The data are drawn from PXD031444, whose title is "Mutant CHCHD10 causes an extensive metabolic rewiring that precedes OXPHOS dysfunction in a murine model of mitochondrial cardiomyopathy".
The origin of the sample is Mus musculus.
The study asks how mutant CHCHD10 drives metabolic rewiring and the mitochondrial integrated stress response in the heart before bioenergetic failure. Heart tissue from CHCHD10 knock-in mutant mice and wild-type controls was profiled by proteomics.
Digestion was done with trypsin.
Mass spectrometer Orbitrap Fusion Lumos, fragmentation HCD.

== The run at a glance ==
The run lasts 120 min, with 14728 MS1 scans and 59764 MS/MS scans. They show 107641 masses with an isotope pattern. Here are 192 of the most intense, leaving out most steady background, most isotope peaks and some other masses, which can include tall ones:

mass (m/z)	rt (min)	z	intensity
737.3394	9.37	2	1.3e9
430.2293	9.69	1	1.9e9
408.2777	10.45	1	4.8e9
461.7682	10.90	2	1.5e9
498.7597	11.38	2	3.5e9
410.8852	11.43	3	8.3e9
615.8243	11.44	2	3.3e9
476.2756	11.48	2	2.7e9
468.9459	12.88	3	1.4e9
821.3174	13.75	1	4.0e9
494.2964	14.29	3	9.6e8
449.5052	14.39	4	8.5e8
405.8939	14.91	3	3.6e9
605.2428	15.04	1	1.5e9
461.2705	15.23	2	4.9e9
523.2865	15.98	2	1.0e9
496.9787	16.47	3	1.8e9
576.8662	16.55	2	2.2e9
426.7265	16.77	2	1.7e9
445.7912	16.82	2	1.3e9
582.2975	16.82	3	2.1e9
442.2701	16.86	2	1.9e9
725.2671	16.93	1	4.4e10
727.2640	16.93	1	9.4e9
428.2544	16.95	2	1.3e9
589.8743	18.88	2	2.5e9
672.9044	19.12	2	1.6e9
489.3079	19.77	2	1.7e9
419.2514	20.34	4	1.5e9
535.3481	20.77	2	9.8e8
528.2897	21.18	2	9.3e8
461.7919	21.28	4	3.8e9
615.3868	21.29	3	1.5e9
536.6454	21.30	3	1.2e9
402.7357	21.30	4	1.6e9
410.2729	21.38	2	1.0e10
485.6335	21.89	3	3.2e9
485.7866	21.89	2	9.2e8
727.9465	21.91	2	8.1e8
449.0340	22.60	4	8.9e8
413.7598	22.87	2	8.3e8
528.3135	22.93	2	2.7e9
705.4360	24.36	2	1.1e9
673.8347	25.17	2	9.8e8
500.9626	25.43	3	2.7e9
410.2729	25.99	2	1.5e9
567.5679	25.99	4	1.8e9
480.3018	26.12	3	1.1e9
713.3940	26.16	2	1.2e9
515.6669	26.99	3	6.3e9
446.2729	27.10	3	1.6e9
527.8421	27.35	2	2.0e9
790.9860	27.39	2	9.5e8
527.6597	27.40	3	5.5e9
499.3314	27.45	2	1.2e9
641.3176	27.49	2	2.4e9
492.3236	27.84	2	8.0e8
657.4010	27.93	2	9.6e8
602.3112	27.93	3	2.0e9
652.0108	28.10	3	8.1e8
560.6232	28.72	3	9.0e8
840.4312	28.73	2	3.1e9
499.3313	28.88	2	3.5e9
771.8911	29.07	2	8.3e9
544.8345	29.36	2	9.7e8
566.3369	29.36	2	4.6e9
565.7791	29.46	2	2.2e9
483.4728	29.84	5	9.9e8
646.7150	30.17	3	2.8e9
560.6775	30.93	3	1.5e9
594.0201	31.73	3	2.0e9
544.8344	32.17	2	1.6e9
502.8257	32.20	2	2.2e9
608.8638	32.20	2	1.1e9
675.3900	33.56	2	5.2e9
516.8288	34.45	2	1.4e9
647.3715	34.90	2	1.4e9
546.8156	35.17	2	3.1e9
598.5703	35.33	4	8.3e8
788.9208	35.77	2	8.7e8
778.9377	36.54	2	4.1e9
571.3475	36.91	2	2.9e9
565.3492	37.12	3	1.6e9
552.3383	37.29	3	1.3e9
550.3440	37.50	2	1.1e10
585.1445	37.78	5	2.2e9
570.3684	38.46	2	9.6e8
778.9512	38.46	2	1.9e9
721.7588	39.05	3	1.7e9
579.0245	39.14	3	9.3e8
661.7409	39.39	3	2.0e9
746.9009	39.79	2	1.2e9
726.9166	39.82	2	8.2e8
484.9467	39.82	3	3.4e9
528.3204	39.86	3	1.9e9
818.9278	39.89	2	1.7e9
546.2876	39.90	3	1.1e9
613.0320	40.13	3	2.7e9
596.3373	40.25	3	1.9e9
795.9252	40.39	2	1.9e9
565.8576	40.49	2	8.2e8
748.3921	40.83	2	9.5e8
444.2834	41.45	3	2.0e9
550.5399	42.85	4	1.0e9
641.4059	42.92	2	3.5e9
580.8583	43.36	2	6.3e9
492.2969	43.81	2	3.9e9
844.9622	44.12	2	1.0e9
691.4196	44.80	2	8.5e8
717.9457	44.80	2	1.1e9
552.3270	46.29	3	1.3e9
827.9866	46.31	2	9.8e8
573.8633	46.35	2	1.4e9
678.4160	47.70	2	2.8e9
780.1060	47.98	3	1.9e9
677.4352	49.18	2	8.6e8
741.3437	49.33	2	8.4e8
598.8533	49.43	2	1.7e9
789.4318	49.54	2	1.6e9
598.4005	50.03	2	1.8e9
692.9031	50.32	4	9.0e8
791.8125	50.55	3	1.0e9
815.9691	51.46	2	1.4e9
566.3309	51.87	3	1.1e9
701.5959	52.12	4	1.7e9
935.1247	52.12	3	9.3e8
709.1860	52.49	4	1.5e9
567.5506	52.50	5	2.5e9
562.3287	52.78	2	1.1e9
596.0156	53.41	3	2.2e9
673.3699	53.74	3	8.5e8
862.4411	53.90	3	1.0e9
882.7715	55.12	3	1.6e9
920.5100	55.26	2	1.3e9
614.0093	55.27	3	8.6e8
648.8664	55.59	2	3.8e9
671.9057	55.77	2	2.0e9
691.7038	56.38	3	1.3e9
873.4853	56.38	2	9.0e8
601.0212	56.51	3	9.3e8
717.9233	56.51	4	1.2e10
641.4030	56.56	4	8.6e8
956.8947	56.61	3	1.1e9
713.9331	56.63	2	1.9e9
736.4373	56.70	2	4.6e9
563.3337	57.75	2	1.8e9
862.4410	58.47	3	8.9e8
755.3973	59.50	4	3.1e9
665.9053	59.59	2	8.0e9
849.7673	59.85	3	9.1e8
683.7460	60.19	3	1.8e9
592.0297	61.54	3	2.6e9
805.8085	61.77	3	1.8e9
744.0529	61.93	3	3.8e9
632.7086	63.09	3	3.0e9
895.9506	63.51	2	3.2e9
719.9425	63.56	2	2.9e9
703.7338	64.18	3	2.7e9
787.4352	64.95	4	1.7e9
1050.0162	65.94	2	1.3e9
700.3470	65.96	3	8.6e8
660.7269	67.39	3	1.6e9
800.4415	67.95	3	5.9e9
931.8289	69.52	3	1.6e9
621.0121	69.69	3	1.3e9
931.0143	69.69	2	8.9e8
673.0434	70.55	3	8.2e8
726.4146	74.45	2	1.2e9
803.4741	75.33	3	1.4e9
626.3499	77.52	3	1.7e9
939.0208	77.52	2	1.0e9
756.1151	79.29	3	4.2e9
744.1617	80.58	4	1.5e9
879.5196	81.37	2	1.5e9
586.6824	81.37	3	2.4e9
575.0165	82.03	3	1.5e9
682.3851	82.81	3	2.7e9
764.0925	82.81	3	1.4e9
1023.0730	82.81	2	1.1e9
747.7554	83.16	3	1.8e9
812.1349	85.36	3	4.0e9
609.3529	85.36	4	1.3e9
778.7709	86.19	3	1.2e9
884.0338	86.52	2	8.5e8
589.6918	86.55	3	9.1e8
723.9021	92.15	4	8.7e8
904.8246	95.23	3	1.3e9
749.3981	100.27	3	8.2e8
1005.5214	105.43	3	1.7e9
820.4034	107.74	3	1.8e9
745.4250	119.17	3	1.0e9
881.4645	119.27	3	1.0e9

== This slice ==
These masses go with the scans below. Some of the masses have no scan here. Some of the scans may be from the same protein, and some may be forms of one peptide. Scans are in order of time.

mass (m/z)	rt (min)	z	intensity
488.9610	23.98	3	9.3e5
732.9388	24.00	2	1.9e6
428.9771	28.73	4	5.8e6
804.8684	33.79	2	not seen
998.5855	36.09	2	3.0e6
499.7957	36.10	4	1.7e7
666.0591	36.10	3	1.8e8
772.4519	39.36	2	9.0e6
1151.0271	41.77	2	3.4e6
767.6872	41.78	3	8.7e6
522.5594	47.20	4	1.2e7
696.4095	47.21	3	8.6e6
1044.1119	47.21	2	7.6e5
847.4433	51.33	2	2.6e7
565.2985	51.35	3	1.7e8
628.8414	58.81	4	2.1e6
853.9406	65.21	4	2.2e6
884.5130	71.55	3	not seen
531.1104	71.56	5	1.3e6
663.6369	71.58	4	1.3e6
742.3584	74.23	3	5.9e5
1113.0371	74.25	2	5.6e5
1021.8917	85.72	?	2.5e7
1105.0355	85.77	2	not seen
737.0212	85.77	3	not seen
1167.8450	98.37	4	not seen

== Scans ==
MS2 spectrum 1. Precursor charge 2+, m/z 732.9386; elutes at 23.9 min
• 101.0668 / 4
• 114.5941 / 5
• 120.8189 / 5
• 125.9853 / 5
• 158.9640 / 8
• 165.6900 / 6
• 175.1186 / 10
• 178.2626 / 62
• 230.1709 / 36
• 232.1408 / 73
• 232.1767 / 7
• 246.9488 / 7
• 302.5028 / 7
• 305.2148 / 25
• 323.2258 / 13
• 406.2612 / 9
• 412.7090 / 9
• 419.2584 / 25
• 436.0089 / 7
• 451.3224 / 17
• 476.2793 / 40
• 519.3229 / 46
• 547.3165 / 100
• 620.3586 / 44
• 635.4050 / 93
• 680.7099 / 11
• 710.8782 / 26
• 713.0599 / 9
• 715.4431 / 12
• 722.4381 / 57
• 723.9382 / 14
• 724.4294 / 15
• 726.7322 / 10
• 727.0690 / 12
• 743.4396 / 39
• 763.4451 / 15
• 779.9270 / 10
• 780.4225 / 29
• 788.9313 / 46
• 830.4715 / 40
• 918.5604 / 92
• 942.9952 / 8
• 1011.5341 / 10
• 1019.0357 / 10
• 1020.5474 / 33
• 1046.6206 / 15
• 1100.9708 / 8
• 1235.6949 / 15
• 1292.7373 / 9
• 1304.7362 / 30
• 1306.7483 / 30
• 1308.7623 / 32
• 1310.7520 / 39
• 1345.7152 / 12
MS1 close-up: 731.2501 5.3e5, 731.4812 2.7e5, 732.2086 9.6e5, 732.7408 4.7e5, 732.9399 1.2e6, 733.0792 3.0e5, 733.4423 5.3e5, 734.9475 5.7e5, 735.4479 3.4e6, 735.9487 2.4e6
What each peak is:
451.3224	y1
635.4050	y3
722.4381	y4
918.5604	y6
1046.6206	y8
419.2584	b1
476.2793	b2
547.3165	b3
743.4396	b5
830.4715	b6
519.3229	a3
715.4431	a5
723.9382	precursor-18^2
724.4294	precursor-17^2
305.2148	tag ion
Best hit: [+304.2071]-NGAPVSPSK[+304.2071] [almost certain, 99%]

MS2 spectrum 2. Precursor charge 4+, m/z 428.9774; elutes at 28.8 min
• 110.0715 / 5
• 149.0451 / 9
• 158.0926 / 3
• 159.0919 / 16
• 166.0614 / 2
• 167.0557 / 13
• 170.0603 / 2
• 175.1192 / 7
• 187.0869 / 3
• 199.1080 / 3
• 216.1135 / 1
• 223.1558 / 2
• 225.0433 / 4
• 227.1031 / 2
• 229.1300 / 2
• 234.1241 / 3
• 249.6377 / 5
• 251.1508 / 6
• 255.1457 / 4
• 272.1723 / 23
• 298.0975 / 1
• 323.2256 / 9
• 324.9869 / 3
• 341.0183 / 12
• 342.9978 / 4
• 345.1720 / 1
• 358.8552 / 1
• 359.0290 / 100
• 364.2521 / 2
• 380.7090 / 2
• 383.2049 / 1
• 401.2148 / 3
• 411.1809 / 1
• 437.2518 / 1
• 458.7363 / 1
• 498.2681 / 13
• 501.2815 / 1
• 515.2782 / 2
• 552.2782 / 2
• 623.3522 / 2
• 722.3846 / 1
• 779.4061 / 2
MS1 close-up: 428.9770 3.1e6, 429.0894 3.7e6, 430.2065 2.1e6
What each peak is:
175.1192	y1
272.1723	y2
401.2148	y3
498.2681	y4
249.6377	y4^2
515.2782	b7^2
158.0926	y1-17
255.1457	y2-17
383.2049	y3-18
110.0715	imm(H)
159.0919	imm(W)
Best hit: [+304.2071]-LHC[+57.0215]SVAGWPEPR [highly likely, 90%]

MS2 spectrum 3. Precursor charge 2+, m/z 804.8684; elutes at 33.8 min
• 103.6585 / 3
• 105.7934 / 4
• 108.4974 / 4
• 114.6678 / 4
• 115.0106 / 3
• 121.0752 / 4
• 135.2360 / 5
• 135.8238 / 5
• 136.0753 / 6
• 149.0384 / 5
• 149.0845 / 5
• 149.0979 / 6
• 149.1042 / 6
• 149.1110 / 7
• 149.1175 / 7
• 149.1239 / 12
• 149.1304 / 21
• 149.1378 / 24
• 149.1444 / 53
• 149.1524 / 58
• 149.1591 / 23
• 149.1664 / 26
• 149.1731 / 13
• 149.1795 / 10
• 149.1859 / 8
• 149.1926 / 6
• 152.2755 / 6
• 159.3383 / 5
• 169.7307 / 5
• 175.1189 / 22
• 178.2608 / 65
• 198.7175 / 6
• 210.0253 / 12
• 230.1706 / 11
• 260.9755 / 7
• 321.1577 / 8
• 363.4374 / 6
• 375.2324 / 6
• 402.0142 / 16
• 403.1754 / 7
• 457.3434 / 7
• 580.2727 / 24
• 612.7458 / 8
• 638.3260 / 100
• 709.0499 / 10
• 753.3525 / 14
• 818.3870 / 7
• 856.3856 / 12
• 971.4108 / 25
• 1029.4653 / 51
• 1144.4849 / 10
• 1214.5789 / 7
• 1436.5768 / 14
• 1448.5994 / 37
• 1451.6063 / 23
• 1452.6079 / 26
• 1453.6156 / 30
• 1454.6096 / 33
What each peak is:
175.1189	y1
638.3260	y5
753.3525	y6
1029.4653	y8
1144.4849	y9
580.2727	b2
856.3856	b4
971.4108	b5
321.1577	y2-17
136.0753	imm(Y)
Best hit: [+304.2071]-C[+57.0215]DFEDTAQYR [almost certain, 99%]

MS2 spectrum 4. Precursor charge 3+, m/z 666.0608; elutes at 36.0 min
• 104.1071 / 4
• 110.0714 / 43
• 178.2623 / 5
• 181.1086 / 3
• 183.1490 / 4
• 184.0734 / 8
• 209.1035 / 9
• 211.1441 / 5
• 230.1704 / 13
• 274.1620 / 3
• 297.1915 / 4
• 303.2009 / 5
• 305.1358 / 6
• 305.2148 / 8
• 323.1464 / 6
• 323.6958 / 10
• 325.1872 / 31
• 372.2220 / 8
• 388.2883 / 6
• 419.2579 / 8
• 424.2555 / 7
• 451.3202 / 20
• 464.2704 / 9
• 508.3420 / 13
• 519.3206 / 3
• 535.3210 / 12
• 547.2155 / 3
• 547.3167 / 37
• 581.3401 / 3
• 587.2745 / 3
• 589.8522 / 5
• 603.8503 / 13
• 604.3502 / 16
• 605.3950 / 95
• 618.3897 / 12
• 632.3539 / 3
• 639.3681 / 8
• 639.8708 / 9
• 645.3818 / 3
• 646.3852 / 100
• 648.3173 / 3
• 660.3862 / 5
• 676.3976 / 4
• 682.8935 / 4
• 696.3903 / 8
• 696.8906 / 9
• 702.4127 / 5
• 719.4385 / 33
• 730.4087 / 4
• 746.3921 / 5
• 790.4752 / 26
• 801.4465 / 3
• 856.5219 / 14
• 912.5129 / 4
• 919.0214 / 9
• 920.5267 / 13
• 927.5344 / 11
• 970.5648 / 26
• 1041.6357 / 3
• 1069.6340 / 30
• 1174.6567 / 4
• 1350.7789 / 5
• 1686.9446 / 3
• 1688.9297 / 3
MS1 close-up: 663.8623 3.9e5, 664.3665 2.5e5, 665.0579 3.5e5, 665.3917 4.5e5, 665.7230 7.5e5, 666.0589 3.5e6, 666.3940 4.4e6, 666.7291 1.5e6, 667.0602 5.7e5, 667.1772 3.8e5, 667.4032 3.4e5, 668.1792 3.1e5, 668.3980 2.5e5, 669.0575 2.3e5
What each peak is:
451.3202	y1
508.3420	y2
605.3950	y3
303.2009	y3^2
719.4385	y4
790.4752	y5
927.5344	y6
464.2704	y6^2
1350.7789	y10
419.2579	b1
547.3167	b2
646.3852	b3
856.5219	b5
970.5648	b6
1069.6340	b7
603.8503	b8^2
639.3681	b9^2
696.3903	b10^2
702.4127	y4-17
519.3206	a2
618.3897	a3
1041.6357	a7
660.3862	precursor-17^3
181.1086	int(HA-28)
183.1490	int(PI-28)
209.1035	int(HA)
211.1441	int(PI)
323.1464	int(HAN)
325.1872	int(QVP)
424.2555	int(VPIN)
632.3539	int(PINVHA)
110.0714	imm(H)
305.2148	tag ion
604.3502	b8^2+i
639.8708	b9^2+i
696.8906	b10^2+i
Best hit: [+304.2071]-NQVPINVHANPGK[+304.2071] [almost certain, 99%]

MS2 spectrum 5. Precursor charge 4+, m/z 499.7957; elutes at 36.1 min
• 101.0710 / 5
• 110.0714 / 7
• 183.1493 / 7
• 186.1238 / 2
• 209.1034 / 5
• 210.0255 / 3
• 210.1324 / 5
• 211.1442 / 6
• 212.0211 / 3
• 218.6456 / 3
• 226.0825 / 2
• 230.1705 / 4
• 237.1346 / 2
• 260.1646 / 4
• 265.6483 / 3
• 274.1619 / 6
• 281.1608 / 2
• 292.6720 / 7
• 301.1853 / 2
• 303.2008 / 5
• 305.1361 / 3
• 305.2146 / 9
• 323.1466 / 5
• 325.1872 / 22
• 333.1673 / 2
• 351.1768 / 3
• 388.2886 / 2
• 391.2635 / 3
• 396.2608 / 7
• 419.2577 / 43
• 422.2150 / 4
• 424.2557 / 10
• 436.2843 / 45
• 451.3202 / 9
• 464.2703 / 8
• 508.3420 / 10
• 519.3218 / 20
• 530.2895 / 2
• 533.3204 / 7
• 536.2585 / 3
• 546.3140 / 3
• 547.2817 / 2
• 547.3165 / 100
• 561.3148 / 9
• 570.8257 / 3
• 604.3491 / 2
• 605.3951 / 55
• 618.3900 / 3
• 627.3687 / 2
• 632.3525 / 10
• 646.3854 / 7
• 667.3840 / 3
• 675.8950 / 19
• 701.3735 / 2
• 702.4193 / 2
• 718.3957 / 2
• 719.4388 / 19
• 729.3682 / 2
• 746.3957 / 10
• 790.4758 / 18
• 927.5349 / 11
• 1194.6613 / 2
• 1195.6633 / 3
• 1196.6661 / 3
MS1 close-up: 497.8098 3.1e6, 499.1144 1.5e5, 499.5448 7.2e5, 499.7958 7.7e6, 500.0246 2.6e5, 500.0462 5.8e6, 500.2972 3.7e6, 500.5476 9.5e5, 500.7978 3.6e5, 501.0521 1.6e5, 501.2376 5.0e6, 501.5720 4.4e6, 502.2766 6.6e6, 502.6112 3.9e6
Same neutral mass as scan 4, in a different charge state and at about the same time. The peaks in common include scan 4's y1, y2, y3, y3^2, y4, y5, y6 and y6^2.
What each peak is:
451.3202	y1
508.3420	y2
605.3951	y3
303.2008	y3^2
719.4388	y4
790.4758	y5
927.5349	y6
464.2703	y6^2
570.8257	y8^2
627.3687	y9^2
675.8950	y10^2
419.2577	b1
547.3165	b2
646.3854	b3
667.3840	y10-17^2
530.2895	b2-17
391.2635	a1
519.3218	a2
618.3900	a3
183.1493	int(PI-28)
209.1034	int(HA)
211.1442	int(PI)
237.1346	int(VH)
323.1466	int(HAN)
325.1872	int(QVP)
351.1768	int(NVH)
422.2150	int(NVHA)
424.2557	int(VPIN)
561.3148	int(PINVH)
632.3525	int(PINVHA)
101.0710	imm(Q)
110.0714	imm(H)
305.2146	tag ion
Best hit: [+304.2071]-NQVPINVHANPGK[+304.2071] [almost certain, 99%]

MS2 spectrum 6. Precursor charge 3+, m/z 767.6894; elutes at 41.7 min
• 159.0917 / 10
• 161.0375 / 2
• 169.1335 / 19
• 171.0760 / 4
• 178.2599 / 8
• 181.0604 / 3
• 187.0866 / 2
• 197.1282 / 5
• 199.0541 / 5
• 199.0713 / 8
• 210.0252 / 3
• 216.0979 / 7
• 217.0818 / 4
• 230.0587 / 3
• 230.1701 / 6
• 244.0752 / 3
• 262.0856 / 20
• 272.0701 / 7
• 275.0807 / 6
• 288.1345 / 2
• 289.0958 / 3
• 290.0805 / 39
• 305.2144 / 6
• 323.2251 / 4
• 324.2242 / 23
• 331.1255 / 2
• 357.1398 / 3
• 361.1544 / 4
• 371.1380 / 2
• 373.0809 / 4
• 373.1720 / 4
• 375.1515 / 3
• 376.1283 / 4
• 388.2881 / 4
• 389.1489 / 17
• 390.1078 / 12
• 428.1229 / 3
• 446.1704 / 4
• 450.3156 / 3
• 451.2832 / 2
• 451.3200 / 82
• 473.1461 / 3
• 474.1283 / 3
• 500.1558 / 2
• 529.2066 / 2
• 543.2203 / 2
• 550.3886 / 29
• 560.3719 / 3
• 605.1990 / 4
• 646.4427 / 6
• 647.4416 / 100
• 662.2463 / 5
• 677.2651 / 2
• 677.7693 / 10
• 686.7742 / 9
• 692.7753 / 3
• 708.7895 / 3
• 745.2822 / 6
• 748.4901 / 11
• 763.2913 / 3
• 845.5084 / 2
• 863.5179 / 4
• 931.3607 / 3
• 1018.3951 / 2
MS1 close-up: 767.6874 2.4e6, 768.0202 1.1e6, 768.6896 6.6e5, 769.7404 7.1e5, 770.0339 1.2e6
What each peak is:
451.3200	y1
550.3886	y2
647.4416	y3
324.2242	y3^2
748.4901	y4
863.5179	y5
290.0805	b2
389.1489	b3
446.1704	b4
662.2463	b6
763.2913	b7
845.5084	y5-18
272.0701	b2-18
371.1380	b3-18
529.2066	b5-18
745.2822	b7-18
931.3607	b8-18
1018.3951	b9-18
262.0856	a2
361.1544	a3
169.1335	int(PV-28)
197.1282	int(PV)
199.0713	int(TD-18)
216.0979	int(SQ)
217.0818	int(TD)
275.0807	int(C[+57.0215]N)
288.1345	int(TW)
289.0958	int(QC[+57.0215])
331.1255	int(NDT)
373.1720	int(VGTD)
375.1515	int(GTDT)
376.1283	int(SQC[+57.0215])
390.1078	int(C[+57.0215]ND)
159.0917	imm(W)
305.2144	tag ion
Best hit: C[+57.0215]EVGTDTWSQC[+57.0215]NDTPVK[+304.2071] [almost certain, 99%]

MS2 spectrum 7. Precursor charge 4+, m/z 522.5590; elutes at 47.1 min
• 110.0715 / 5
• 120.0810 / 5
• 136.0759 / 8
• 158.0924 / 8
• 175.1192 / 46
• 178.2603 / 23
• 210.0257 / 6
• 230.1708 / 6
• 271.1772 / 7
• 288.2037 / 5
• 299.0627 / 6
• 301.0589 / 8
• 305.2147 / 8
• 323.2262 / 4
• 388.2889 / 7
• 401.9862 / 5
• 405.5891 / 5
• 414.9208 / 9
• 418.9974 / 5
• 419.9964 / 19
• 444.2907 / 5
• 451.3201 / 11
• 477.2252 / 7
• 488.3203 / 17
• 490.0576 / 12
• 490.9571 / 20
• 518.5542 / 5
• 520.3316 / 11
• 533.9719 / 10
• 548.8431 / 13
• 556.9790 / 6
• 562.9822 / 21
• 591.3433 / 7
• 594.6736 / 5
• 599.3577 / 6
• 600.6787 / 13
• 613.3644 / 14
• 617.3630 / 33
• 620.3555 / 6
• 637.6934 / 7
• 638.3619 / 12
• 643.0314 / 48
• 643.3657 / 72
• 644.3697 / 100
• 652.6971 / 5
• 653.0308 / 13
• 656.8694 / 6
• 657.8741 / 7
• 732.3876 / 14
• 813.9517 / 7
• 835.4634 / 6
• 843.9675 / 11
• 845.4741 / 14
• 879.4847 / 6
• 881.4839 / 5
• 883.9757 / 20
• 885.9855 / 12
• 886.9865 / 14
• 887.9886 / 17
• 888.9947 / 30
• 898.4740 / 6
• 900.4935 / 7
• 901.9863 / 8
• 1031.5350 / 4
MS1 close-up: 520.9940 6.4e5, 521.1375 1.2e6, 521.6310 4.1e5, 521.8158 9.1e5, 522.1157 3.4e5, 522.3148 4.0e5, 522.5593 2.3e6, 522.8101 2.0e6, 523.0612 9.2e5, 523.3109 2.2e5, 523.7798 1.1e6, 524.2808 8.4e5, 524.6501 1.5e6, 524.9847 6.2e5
What each peak is:
175.1192	y1
288.2037	y2
488.3203	y4
617.3630	y5
732.3876	y6
845.4741	y7
1031.5350	y9
813.9517	y11^2
414.9208	b5^3
490.9571	b7^3
533.9719	b8^3
843.9675	b9^2
562.9822	b9^3
600.6787	b10^3
158.0924	y1-17
271.1772	y2-17
599.3577	y5-18
520.3316	b3-17^2
548.8431	b4-17^2
613.3644	b5-17^2
835.4634	b9-17^2
136.0759	imm(Y)
305.2147	tag ion
Best hit: [+304.2071]-RYK[+304.2071]GELDESLLR [almost certain, 99%]

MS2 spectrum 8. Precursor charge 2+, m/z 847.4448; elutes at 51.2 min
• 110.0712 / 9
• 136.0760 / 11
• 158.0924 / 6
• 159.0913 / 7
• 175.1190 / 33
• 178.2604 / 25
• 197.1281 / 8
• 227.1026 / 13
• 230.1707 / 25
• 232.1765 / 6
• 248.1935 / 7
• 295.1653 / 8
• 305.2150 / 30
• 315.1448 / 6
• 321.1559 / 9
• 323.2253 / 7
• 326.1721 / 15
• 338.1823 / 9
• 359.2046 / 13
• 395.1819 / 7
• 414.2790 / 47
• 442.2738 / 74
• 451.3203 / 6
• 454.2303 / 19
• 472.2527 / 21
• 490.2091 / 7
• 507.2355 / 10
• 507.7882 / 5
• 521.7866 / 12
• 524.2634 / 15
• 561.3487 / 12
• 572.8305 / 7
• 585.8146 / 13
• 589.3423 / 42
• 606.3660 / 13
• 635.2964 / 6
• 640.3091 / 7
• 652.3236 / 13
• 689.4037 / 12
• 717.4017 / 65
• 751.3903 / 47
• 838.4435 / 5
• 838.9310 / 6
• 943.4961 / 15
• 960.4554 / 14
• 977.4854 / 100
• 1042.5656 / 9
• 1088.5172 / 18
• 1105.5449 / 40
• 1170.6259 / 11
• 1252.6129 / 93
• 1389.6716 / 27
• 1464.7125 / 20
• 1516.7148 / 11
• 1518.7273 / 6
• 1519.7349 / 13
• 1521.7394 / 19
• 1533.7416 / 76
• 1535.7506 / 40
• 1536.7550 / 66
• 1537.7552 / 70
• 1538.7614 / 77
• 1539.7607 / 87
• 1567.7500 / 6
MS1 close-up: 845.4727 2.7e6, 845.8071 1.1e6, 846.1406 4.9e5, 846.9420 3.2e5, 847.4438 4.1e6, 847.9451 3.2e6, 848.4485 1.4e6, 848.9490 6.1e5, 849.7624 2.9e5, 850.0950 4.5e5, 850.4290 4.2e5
What each peak is:
175.1190	y1
338.1823	y2
524.2634	y3
652.3236	y4
751.3903	y5
977.4854	y7
1105.5449	y8
1252.6129	y9
442.2738	b1
589.3423	b2
717.4017	b3
943.4961	b5
472.2527	b5^2
1042.5656	b6
521.7866	b6^2
1170.6259	b7
585.8146	b7^2
158.0924	y1-17
321.1559	y2-17
507.2355	y3-17
635.2964	y4-17
960.4554	y7-17
1088.5172	y8-17
414.2790	a1
561.3487	a2
689.4037	a3
838.4435	precursor-18^2
838.9310	precursor-17^2
227.1026	int(PE)
315.1448	int(QW)
326.1721	int(PEV)
454.2303	int(QPEV)
640.3091	int(PEVQW)
110.0712	imm(H)
136.0760	imm(Y)
159.0913	imm(W)
305.2150	tag ion
Best hit: [+304.2071]-HFQPEVQWYR [almost certain, 99%]

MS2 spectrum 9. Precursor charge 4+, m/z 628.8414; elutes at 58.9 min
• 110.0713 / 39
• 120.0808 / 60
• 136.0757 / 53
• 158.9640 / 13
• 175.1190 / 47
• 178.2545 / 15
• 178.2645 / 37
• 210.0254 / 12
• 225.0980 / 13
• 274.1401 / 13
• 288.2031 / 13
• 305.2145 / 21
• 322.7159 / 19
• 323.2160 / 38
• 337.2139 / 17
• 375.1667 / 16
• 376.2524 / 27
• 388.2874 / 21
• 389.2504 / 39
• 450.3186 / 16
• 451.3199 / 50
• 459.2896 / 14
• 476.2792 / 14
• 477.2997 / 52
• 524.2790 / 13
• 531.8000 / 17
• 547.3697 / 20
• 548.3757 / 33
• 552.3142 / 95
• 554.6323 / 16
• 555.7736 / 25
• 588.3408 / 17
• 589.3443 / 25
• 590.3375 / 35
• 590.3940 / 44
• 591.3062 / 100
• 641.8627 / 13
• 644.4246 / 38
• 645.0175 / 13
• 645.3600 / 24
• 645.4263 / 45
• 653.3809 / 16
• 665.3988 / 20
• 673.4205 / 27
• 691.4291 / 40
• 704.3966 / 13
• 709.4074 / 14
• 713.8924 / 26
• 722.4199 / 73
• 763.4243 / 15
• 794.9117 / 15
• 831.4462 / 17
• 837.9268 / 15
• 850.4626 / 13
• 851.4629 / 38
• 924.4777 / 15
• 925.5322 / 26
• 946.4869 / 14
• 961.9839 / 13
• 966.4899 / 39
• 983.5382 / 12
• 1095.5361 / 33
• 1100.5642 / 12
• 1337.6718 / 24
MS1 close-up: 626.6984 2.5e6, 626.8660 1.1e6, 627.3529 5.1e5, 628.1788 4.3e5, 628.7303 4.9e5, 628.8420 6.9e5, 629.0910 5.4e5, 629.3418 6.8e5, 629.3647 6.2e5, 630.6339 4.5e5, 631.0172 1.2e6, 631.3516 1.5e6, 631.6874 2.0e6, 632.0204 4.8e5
What each peak is:
175.1190	y1
288.2031	y2
389.2504	y3
552.3142	y4
665.3988	y5
722.4199	y6
851.4629	y7
966.4899	y8
1095.5361	y9
709.4074	b10^2
831.4462	b12^2
554.6323	b12^3
924.4777	b14^2
110.0713	imm(H)
120.0808	imm(F)
136.0757	imm(Y)
305.2145	tag ion
Best hit: ATLTFSHLNK[+304.2071]EDEGLYTIR [almost certain, 99%]

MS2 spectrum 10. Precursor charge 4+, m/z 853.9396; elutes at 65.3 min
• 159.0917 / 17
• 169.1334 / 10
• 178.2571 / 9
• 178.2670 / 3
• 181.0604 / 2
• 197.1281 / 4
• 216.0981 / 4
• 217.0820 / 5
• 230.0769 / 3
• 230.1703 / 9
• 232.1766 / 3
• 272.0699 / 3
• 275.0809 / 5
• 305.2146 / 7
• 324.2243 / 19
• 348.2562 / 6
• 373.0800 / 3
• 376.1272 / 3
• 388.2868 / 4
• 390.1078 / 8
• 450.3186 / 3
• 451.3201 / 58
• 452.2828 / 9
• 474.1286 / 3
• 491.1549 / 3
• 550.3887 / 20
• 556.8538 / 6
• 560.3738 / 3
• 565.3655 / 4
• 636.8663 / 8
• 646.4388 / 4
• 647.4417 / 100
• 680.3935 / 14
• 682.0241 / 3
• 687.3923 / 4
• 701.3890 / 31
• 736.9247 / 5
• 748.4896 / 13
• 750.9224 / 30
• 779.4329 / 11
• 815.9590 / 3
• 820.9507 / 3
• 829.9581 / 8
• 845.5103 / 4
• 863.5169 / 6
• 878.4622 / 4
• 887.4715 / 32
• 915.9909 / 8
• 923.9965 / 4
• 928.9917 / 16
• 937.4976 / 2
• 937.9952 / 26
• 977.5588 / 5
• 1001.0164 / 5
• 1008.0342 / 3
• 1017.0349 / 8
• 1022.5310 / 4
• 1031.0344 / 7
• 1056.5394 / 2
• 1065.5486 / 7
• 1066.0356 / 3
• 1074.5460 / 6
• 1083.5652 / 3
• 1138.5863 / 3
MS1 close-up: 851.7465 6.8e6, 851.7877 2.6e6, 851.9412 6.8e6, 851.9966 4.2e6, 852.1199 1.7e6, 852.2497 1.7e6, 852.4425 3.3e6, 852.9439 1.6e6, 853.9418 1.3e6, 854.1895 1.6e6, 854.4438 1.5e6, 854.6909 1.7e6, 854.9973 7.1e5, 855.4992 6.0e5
Compared with scan 6, this peptide measures about 1111.68 Da heavier. Recurring here: scan 6's y1, y2, y3, y3^2, y4 and y5.
What each peak is:
451.3201	y1
550.3887	y2
647.4417	y3
324.2243	y3^2
748.4896	y4
863.5169	y5
977.5588	y6
452.2828	b1
565.3655	b2
680.3935	b3
556.8538	b4^2
636.8663	b5^2
701.3890	b6^2
750.9224	b7^2
779.4329	b8^2
829.9581	b9^2
887.4715	b10^2
937.9952	b11^2
1031.0344	b12^2
1074.5460	b13^2
1138.5863	b14^2
845.5103	y5-18
820.9507	b9-18^2
878.4622	b10-18^2
928.9917	b11-18^2
1065.5486	b13-18^2
1066.0356	b13-17^2
169.1334	int(PV-28)
197.1281	int(PV)
216.0981	int(SQ)
217.0820	int(TD)
230.0769	int(ND)
275.0809	int(C[+57.0215]N)
376.1272	int(SQC[+57.0215])
390.1078	int(C[+57.0215]ND)
491.1549	int(C[+57.0215]NDT)
159.0917	imm(W)
305.2146	tag ion
Best hit: [+304.2071]-FIDK[+304.2071]C[+57.0215]EVGTDTWSQC[+57.0215]NDTPVK[+304.2071] [almost certain, 99%]

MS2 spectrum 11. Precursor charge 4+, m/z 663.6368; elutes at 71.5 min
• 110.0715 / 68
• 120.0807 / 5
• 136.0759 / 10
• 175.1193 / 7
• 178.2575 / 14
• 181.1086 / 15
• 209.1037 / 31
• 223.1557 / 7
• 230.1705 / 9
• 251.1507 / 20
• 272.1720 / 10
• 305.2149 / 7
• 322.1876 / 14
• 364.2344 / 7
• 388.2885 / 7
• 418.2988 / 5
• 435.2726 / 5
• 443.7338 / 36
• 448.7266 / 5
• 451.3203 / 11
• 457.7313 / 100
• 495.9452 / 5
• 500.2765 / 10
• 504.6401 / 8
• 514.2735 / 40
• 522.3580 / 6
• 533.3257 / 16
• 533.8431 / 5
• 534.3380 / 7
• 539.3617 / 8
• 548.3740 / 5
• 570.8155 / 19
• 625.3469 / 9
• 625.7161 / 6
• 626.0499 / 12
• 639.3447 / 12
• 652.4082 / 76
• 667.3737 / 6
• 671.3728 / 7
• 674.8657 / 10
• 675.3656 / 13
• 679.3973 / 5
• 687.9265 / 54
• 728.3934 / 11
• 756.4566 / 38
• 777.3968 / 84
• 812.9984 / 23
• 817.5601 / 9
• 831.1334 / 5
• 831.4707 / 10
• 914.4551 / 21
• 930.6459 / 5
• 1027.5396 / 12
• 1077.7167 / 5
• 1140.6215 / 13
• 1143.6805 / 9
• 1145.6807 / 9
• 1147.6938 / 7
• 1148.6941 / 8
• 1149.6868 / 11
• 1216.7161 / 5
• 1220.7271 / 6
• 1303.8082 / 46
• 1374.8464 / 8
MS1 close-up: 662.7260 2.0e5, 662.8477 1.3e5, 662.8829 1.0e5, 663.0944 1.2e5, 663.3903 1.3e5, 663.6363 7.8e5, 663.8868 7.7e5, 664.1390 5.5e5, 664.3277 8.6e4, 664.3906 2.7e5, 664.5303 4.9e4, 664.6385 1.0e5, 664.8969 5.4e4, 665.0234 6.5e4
What each peak is:
175.1193	y1
272.1720	y2
817.5601	y4
930.6459	y5
1077.7167	y6
539.3617	y6^2
1303.8082	y8
652.4082	y8^2
435.2726	y8^3
1374.8464	y9
687.9265	y9^2
756.4566	y10^2
504.6401	y10^3
812.9984	y11^2
625.7161	y13^3
418.2988	b1
533.3257	b2
777.3968	b4
914.4551	b5
457.7313	b5^2
1027.5396	b6
514.2735	b6^2
1140.6215	b7
570.8155	b7^2
639.3447	b8^2
674.8657	b9^2
448.7266	b5-18^2
181.1086	int(HA-28)
209.1037	int(HA)
223.1557	int(HL-28)
251.1507	int(HL)
322.1876	int(LHA)
364.2344	int(HLL)
110.0715	imm(H)
120.0807	imm(F)
305.2149	tag ion
626.0499	y13^3+i
675.3656	b9^2+i
Best hit: [+304.2071]-LN[+0.9840]EDHLLHAPEFIIK[+304.2071]PR [almost certain, 99%]

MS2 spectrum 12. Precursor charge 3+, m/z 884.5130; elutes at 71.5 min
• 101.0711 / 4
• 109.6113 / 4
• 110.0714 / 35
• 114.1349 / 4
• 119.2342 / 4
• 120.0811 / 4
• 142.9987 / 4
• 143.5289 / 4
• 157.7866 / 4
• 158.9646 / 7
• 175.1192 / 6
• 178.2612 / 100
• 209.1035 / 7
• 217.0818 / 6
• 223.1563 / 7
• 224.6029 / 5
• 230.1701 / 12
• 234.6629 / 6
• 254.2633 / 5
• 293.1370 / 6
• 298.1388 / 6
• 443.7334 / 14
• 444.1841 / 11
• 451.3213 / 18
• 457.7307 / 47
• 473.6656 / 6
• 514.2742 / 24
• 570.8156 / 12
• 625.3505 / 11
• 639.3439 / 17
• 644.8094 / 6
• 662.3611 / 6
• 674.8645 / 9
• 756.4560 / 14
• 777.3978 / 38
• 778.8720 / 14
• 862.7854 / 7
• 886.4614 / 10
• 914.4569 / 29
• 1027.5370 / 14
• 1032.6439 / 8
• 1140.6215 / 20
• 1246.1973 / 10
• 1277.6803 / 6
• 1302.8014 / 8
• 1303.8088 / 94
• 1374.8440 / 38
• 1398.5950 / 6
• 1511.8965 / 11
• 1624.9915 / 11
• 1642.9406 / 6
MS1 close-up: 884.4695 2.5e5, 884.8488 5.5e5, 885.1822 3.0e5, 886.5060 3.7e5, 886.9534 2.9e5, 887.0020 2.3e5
Same neutral mass as scan 11, at another charge and at about the same time. Recurring here: that scan's b7, b7^2, b8^2, b9^2, y1, y8, y9 and y10^2.
What each peak is:
175.1192	y1
1303.8088	y8
1374.8440	y9
1511.8965	y10
756.4560	y10^2
1624.9915	y11
662.3611	b3
777.3978	b4
914.4569	b5
457.7307	b5^2
1027.5370	b6
514.2742	b6^2
1140.6215	b7
570.8156	b7^2
1277.6803	b8
639.3439	b8^2
674.8645	b9^2
886.4614	a5
209.1035	int(HA)
298.1388	int(APE)
1032.6439	int(PEFIIK[+304.2071])
110.0714	imm(H)
120.0811	imm(F)
Best hit: [+304.2071]-LN[+0.9840]EDHLLHAPEFIIK[+304.2071]PR [highly likely, 90%]

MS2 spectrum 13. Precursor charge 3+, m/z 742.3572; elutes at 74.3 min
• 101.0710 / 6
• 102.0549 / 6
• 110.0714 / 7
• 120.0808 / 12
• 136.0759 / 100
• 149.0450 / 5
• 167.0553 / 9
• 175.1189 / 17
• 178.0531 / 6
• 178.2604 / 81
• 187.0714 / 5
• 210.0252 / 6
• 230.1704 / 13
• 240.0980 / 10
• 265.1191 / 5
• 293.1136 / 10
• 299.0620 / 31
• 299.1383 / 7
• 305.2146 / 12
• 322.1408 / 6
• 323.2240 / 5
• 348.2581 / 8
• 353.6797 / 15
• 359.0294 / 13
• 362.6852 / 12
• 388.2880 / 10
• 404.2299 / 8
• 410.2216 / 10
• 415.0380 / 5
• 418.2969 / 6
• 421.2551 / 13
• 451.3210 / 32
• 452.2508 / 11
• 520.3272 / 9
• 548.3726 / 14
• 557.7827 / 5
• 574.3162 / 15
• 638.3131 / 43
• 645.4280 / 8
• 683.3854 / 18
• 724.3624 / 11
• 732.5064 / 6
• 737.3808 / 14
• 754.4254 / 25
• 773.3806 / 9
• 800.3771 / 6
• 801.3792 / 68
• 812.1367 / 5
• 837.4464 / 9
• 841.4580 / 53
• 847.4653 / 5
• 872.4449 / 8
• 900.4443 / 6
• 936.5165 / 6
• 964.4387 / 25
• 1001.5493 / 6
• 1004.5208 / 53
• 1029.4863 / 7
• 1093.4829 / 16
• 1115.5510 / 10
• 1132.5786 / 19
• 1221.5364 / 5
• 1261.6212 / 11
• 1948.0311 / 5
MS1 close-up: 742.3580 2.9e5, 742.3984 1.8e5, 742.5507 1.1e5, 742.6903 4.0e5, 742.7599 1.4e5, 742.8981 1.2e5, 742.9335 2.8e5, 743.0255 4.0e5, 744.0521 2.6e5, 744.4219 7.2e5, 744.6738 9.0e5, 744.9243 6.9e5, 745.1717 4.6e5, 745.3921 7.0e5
What each peak is:
175.1189	y1
421.2551	y3
520.3272	y4
683.3854	y5
754.4254	y6
841.4580	y7
1004.5208	y8
1132.5786	y9
1261.6212	y10
452.2508	b1
638.3131	b3
801.3792	b4
964.4387	b5
1093.4829	b6
1221.5364	b7
404.2299	y3-17
1115.5510	y9-17
557.7827	y9-18^2
574.3162	b3-64
737.3808	b4-64
900.4443	b5-64
1029.4863	b6-64
773.3806	a4
187.0714	int(GE)
265.1191	int(EY-28)
293.1136	int(EY)
322.1408	int(YSA)
101.0710	imm(Q)
102.0549	imm(E)
120.0808	imm(F)
136.0759	imm(Y)
305.2146	tag ion
Best hit: [+304.2071]-M[+15.9949]GEYYEQYSAYVFVR [almost certain, 99%]

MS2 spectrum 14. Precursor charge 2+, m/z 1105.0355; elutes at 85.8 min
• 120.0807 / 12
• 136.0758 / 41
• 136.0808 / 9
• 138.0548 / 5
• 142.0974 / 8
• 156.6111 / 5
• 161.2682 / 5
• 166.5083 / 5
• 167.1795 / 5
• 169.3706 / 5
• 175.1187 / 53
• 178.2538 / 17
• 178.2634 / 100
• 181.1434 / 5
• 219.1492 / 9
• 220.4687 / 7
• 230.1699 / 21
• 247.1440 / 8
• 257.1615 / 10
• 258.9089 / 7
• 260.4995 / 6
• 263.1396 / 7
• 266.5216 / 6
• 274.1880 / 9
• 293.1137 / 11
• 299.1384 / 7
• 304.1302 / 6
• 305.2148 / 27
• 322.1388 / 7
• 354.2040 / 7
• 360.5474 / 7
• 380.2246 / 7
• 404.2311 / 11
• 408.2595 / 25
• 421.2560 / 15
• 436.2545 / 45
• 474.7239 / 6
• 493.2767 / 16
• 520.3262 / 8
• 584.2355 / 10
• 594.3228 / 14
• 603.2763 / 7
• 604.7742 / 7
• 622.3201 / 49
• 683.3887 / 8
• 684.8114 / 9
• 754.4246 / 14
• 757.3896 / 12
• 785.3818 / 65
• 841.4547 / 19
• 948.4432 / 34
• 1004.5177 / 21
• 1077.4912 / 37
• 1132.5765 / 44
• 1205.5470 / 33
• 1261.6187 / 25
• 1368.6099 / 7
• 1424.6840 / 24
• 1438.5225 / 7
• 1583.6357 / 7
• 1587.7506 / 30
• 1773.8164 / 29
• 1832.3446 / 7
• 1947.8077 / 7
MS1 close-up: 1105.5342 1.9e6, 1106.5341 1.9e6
Against scan 13, this peptide measures about 15.99 Da lighter. The peaks in common include scan 13's y3, y4, y5, y6, y7, y8, y9 and y10. Moved by the same mass: scan 13's b1 to 436.2545, b3 to 622.3201, b4 to 785.3818, b5 to 948.4432, b6 to 1077.4912.
What each peak is:
175.1187	y1
274.1880	y2
421.2560	y3
520.3262	y4
683.3887	y5
754.4246	y6
841.4547	y7
1004.5177	y8
1132.5765	y9
1261.6187	y10
1424.6840	y11
1587.7506	y12
1773.8164	y14
436.2545	b1
493.2767	b2
622.3201	b3
785.3818	b4
948.4432	b5
1077.4912	b6
1205.5470	b7
1368.6099	b8
257.1615	y2-17
404.2311	y3-17
408.2595	a1
594.3228	a3
757.3896	a4
219.1492	int(VF-28)
247.1440	int(VF)
263.1396	int(YV)
293.1137	int(EY)
304.1302	int(YSA-18)
322.1388	int(YSA)
584.2355	int(YYEQ)
120.0807	imm(F)
136.0758	imm(Y)
305.2148	tag ion
Best hit: [+304.2071]-MGEYYEQYSAYVFVR [almost certain, 99%]

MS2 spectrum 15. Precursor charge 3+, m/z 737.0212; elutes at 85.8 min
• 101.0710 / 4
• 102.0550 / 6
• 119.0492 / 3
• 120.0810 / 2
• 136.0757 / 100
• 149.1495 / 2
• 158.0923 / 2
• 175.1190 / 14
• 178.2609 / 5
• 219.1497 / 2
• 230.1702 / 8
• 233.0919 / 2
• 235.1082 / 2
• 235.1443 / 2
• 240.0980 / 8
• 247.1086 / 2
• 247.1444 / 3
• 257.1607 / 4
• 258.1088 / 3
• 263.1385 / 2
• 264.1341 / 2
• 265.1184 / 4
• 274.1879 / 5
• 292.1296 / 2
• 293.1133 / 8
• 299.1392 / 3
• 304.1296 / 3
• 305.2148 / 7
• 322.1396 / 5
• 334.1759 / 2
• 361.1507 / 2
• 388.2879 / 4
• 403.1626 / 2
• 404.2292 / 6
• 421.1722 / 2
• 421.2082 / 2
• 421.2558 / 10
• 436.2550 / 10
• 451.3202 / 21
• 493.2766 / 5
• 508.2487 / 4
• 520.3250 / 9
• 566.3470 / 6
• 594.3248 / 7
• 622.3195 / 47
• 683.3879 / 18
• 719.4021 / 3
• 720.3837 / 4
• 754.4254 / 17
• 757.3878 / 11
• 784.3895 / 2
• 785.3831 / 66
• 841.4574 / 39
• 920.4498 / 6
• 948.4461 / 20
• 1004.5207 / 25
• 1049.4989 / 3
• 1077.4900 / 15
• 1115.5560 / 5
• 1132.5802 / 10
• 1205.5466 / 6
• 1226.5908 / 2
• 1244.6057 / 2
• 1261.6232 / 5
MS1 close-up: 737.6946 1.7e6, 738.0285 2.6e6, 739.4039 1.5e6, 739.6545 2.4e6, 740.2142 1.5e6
The same neutral mass as scan 14, in a different charge state and at about the same time. Recurring here: that scan's y3, y4, y5, y6, y7, y8, y9 and y10.
What each peak is:
175.1190	y1
274.1879	y2
421.2558	y3
520.3250	y4
683.3879	y5
754.4254	y6
841.4574	y7
1004.5207	y8
1132.5802	y9
1261.6232	y10
436.2550	b1
493.2766	b2
622.3195	b3
785.3831	b4
948.4461	b5
1077.4900	b6
1205.5466	b7
158.0923	y1-17
257.1607	y2-17
404.2292	y3-17
1115.5560	y9-17
1244.6057	y10-17
594.3248	a3
757.3878	a4
920.4498	a5
1049.4989	a6
219.1497	int(VF-28)
235.1082	int(AY)
235.1443	int(YV-28)
240.0980	int(EQ-18)
247.1444	int(VF)
258.1088	int(EQ)
263.1385	int(YV)
264.1341	int(QY-28)
265.1184	int(EY-28)
292.1296	int(QY)
293.1133	int(EY)
304.1296	int(YSA-18)
322.1396	int(YSA)
334.1759	int(AYV)
403.1626	int(YEQ-18)
421.1722	int(YEQ)
421.2082	int(SAYV)
101.0710	imm(Q)
102.0550	imm(E)
120.0810	imm(F)
136.0757	imm(Y)
305.2148	tag ion
Best hit: [+304.2071]-MGEYYEQYSAYVFVR [highly likely, 90%]

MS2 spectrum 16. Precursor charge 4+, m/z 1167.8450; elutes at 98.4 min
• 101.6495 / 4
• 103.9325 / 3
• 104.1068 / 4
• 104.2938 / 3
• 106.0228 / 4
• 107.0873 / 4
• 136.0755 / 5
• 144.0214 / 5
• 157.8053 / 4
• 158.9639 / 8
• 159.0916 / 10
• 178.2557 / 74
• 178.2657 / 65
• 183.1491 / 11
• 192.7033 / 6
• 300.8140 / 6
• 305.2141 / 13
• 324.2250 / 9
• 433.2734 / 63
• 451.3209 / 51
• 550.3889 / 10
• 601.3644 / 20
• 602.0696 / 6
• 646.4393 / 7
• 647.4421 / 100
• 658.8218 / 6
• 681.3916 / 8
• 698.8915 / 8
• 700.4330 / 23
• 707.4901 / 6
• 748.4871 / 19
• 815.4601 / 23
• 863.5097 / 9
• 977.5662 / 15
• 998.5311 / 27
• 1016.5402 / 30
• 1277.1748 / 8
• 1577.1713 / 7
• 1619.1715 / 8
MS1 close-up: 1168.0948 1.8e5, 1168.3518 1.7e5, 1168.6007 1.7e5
What each peak is:
451.3209	y1
550.3889	y2
647.4421	y3
324.2250	y3^2
748.4871	y4
863.5097	y5
977.5662	y6
433.2734	b1
601.3644	b3
700.4330	b4
815.4601	b5
1016.5402	b8
998.5311	b8-18
136.0755	imm(Y)
159.0916	imm(W)
305.2141	tag ion
Best hit: [+304.2071]-QPAVDGGSPILGYFIDK[+304.2071]C[+57.0215]EVGTDTWSQC[+57.0215]NDTPVK[+304.2071] as its M+1 isotope [more likely than not, 65%]; alternatively [+304.2071]-QPAVDGGSPILGYFIDK[+304.2071]C[+57.0215]EVGTDTWSQC[+57.0215]N[+0.9840]DTPVK[+304.2071] [less likely, 15%]; alternatively [+304.2071]-QPAVDGGSPILGYFIDK[+304.2071]C[+57.0215]EVGTDTWSQ[+0.9840]C[+57.0215]NDTPVK[+304.2071] [less likely, 10%]

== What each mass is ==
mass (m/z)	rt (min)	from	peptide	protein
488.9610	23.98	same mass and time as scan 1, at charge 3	[+304.2071]-NGAPVSPSK[+304.2071]	Myom1
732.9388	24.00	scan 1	[+304.2071]-NGAPVSPSK[+304.2071]	Myom1
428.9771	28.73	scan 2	[+304.2071]-LHC[+57.0215]SVAGWPEPR	Myom1
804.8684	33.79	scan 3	[+304.2071]-C[+57.0215]DFEDTAQYR	Myom1
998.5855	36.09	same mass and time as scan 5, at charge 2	[+304.2071]-NQVPINVHANPGK[+304.2071]	Myom1
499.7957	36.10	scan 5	[+304.2071]-NQVPINVHANPGK[+304.2071]	Myom1
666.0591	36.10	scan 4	[+304.2071]-NQVPINVHANPGK[+304.2071]	Myom1
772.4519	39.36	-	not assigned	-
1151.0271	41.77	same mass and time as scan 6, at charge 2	C[+57.0215]EVGTDTWSQC[+57.0215]NDTPVK[+304.2071]	Myom1
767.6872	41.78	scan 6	C[+57.0215]EVGTDTWSQC[+57.0215]NDTPVK[+304.2071]	Myom1
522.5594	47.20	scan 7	[+304.2071]-RYK[+304.2071]GELDESLLR	Myom1
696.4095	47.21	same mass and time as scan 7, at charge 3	[+304.2071]-RYK[+304.2071]GELDESLLR	Myom1
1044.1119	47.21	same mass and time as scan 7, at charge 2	[+304.2071]-RYK[+304.2071]GELDESLLR	Myom1
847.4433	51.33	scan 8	[+304.2071]-HFQPEVQWYR	Myom1
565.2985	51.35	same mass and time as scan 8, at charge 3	[+304.2071]-HFQPEVQWYR	Myom1
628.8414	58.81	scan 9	ATLTFSHLNK[+304.2071]EDEGLYTIR	Myom1
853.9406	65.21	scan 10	[+304.2071]-FIDK[+304.2071]C[+57.0215]EVGTDTWSQC[+57.0215]NDTPVK[+304.2071]	Myom1
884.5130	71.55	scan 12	[+304.2071]-LN[+0.9840]EDHLLHAPEFIIK[+304.2071]PR	Myom1
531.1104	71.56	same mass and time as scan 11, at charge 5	[+304.2071]-LN[+0.9840]EDHLLHAPEFIIK[+304.2071]PR	Myom1
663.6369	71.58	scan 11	[+304.2071]-LN[+0.9840]EDHLLHAPEFIIK[+304.2071]PR	Myom1
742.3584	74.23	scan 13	[+304.2071]-M[+15.9949]GEYYEQYSAYVFVR	Myom1
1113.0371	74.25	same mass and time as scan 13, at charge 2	[+304.2071]-M[+15.9949]GEYYEQYSAYVFVR	Myom1
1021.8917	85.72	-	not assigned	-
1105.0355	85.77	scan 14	[+304.2071]-MGEYYEQYSAYVFVR	Myom1
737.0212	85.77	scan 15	[+304.2071]-MGEYYEQYSAYVFVR	Myom1
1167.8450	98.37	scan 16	[+304.2071]-QPAVDGGSPILGYFIDK[+304.2071]C[+57.0215]EVGTDTWSQC[+57.0215]NDTPVK[+304.2071] as its M+1 isotope (uncertain)	Myom1

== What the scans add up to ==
- Scans 1, 2, 3, 4, 5, 6, 7, 8, 9, 10, 11, 12, 13, 14, 15 and 16: 12 peptides of Myomesin-1 (Myom1, Q62234). These scans cover residues 249-265, 277-288, 294-306, 323-332, 352-363, 416-434, 445-463, 466-480 and 512-545 of its 1667 residues.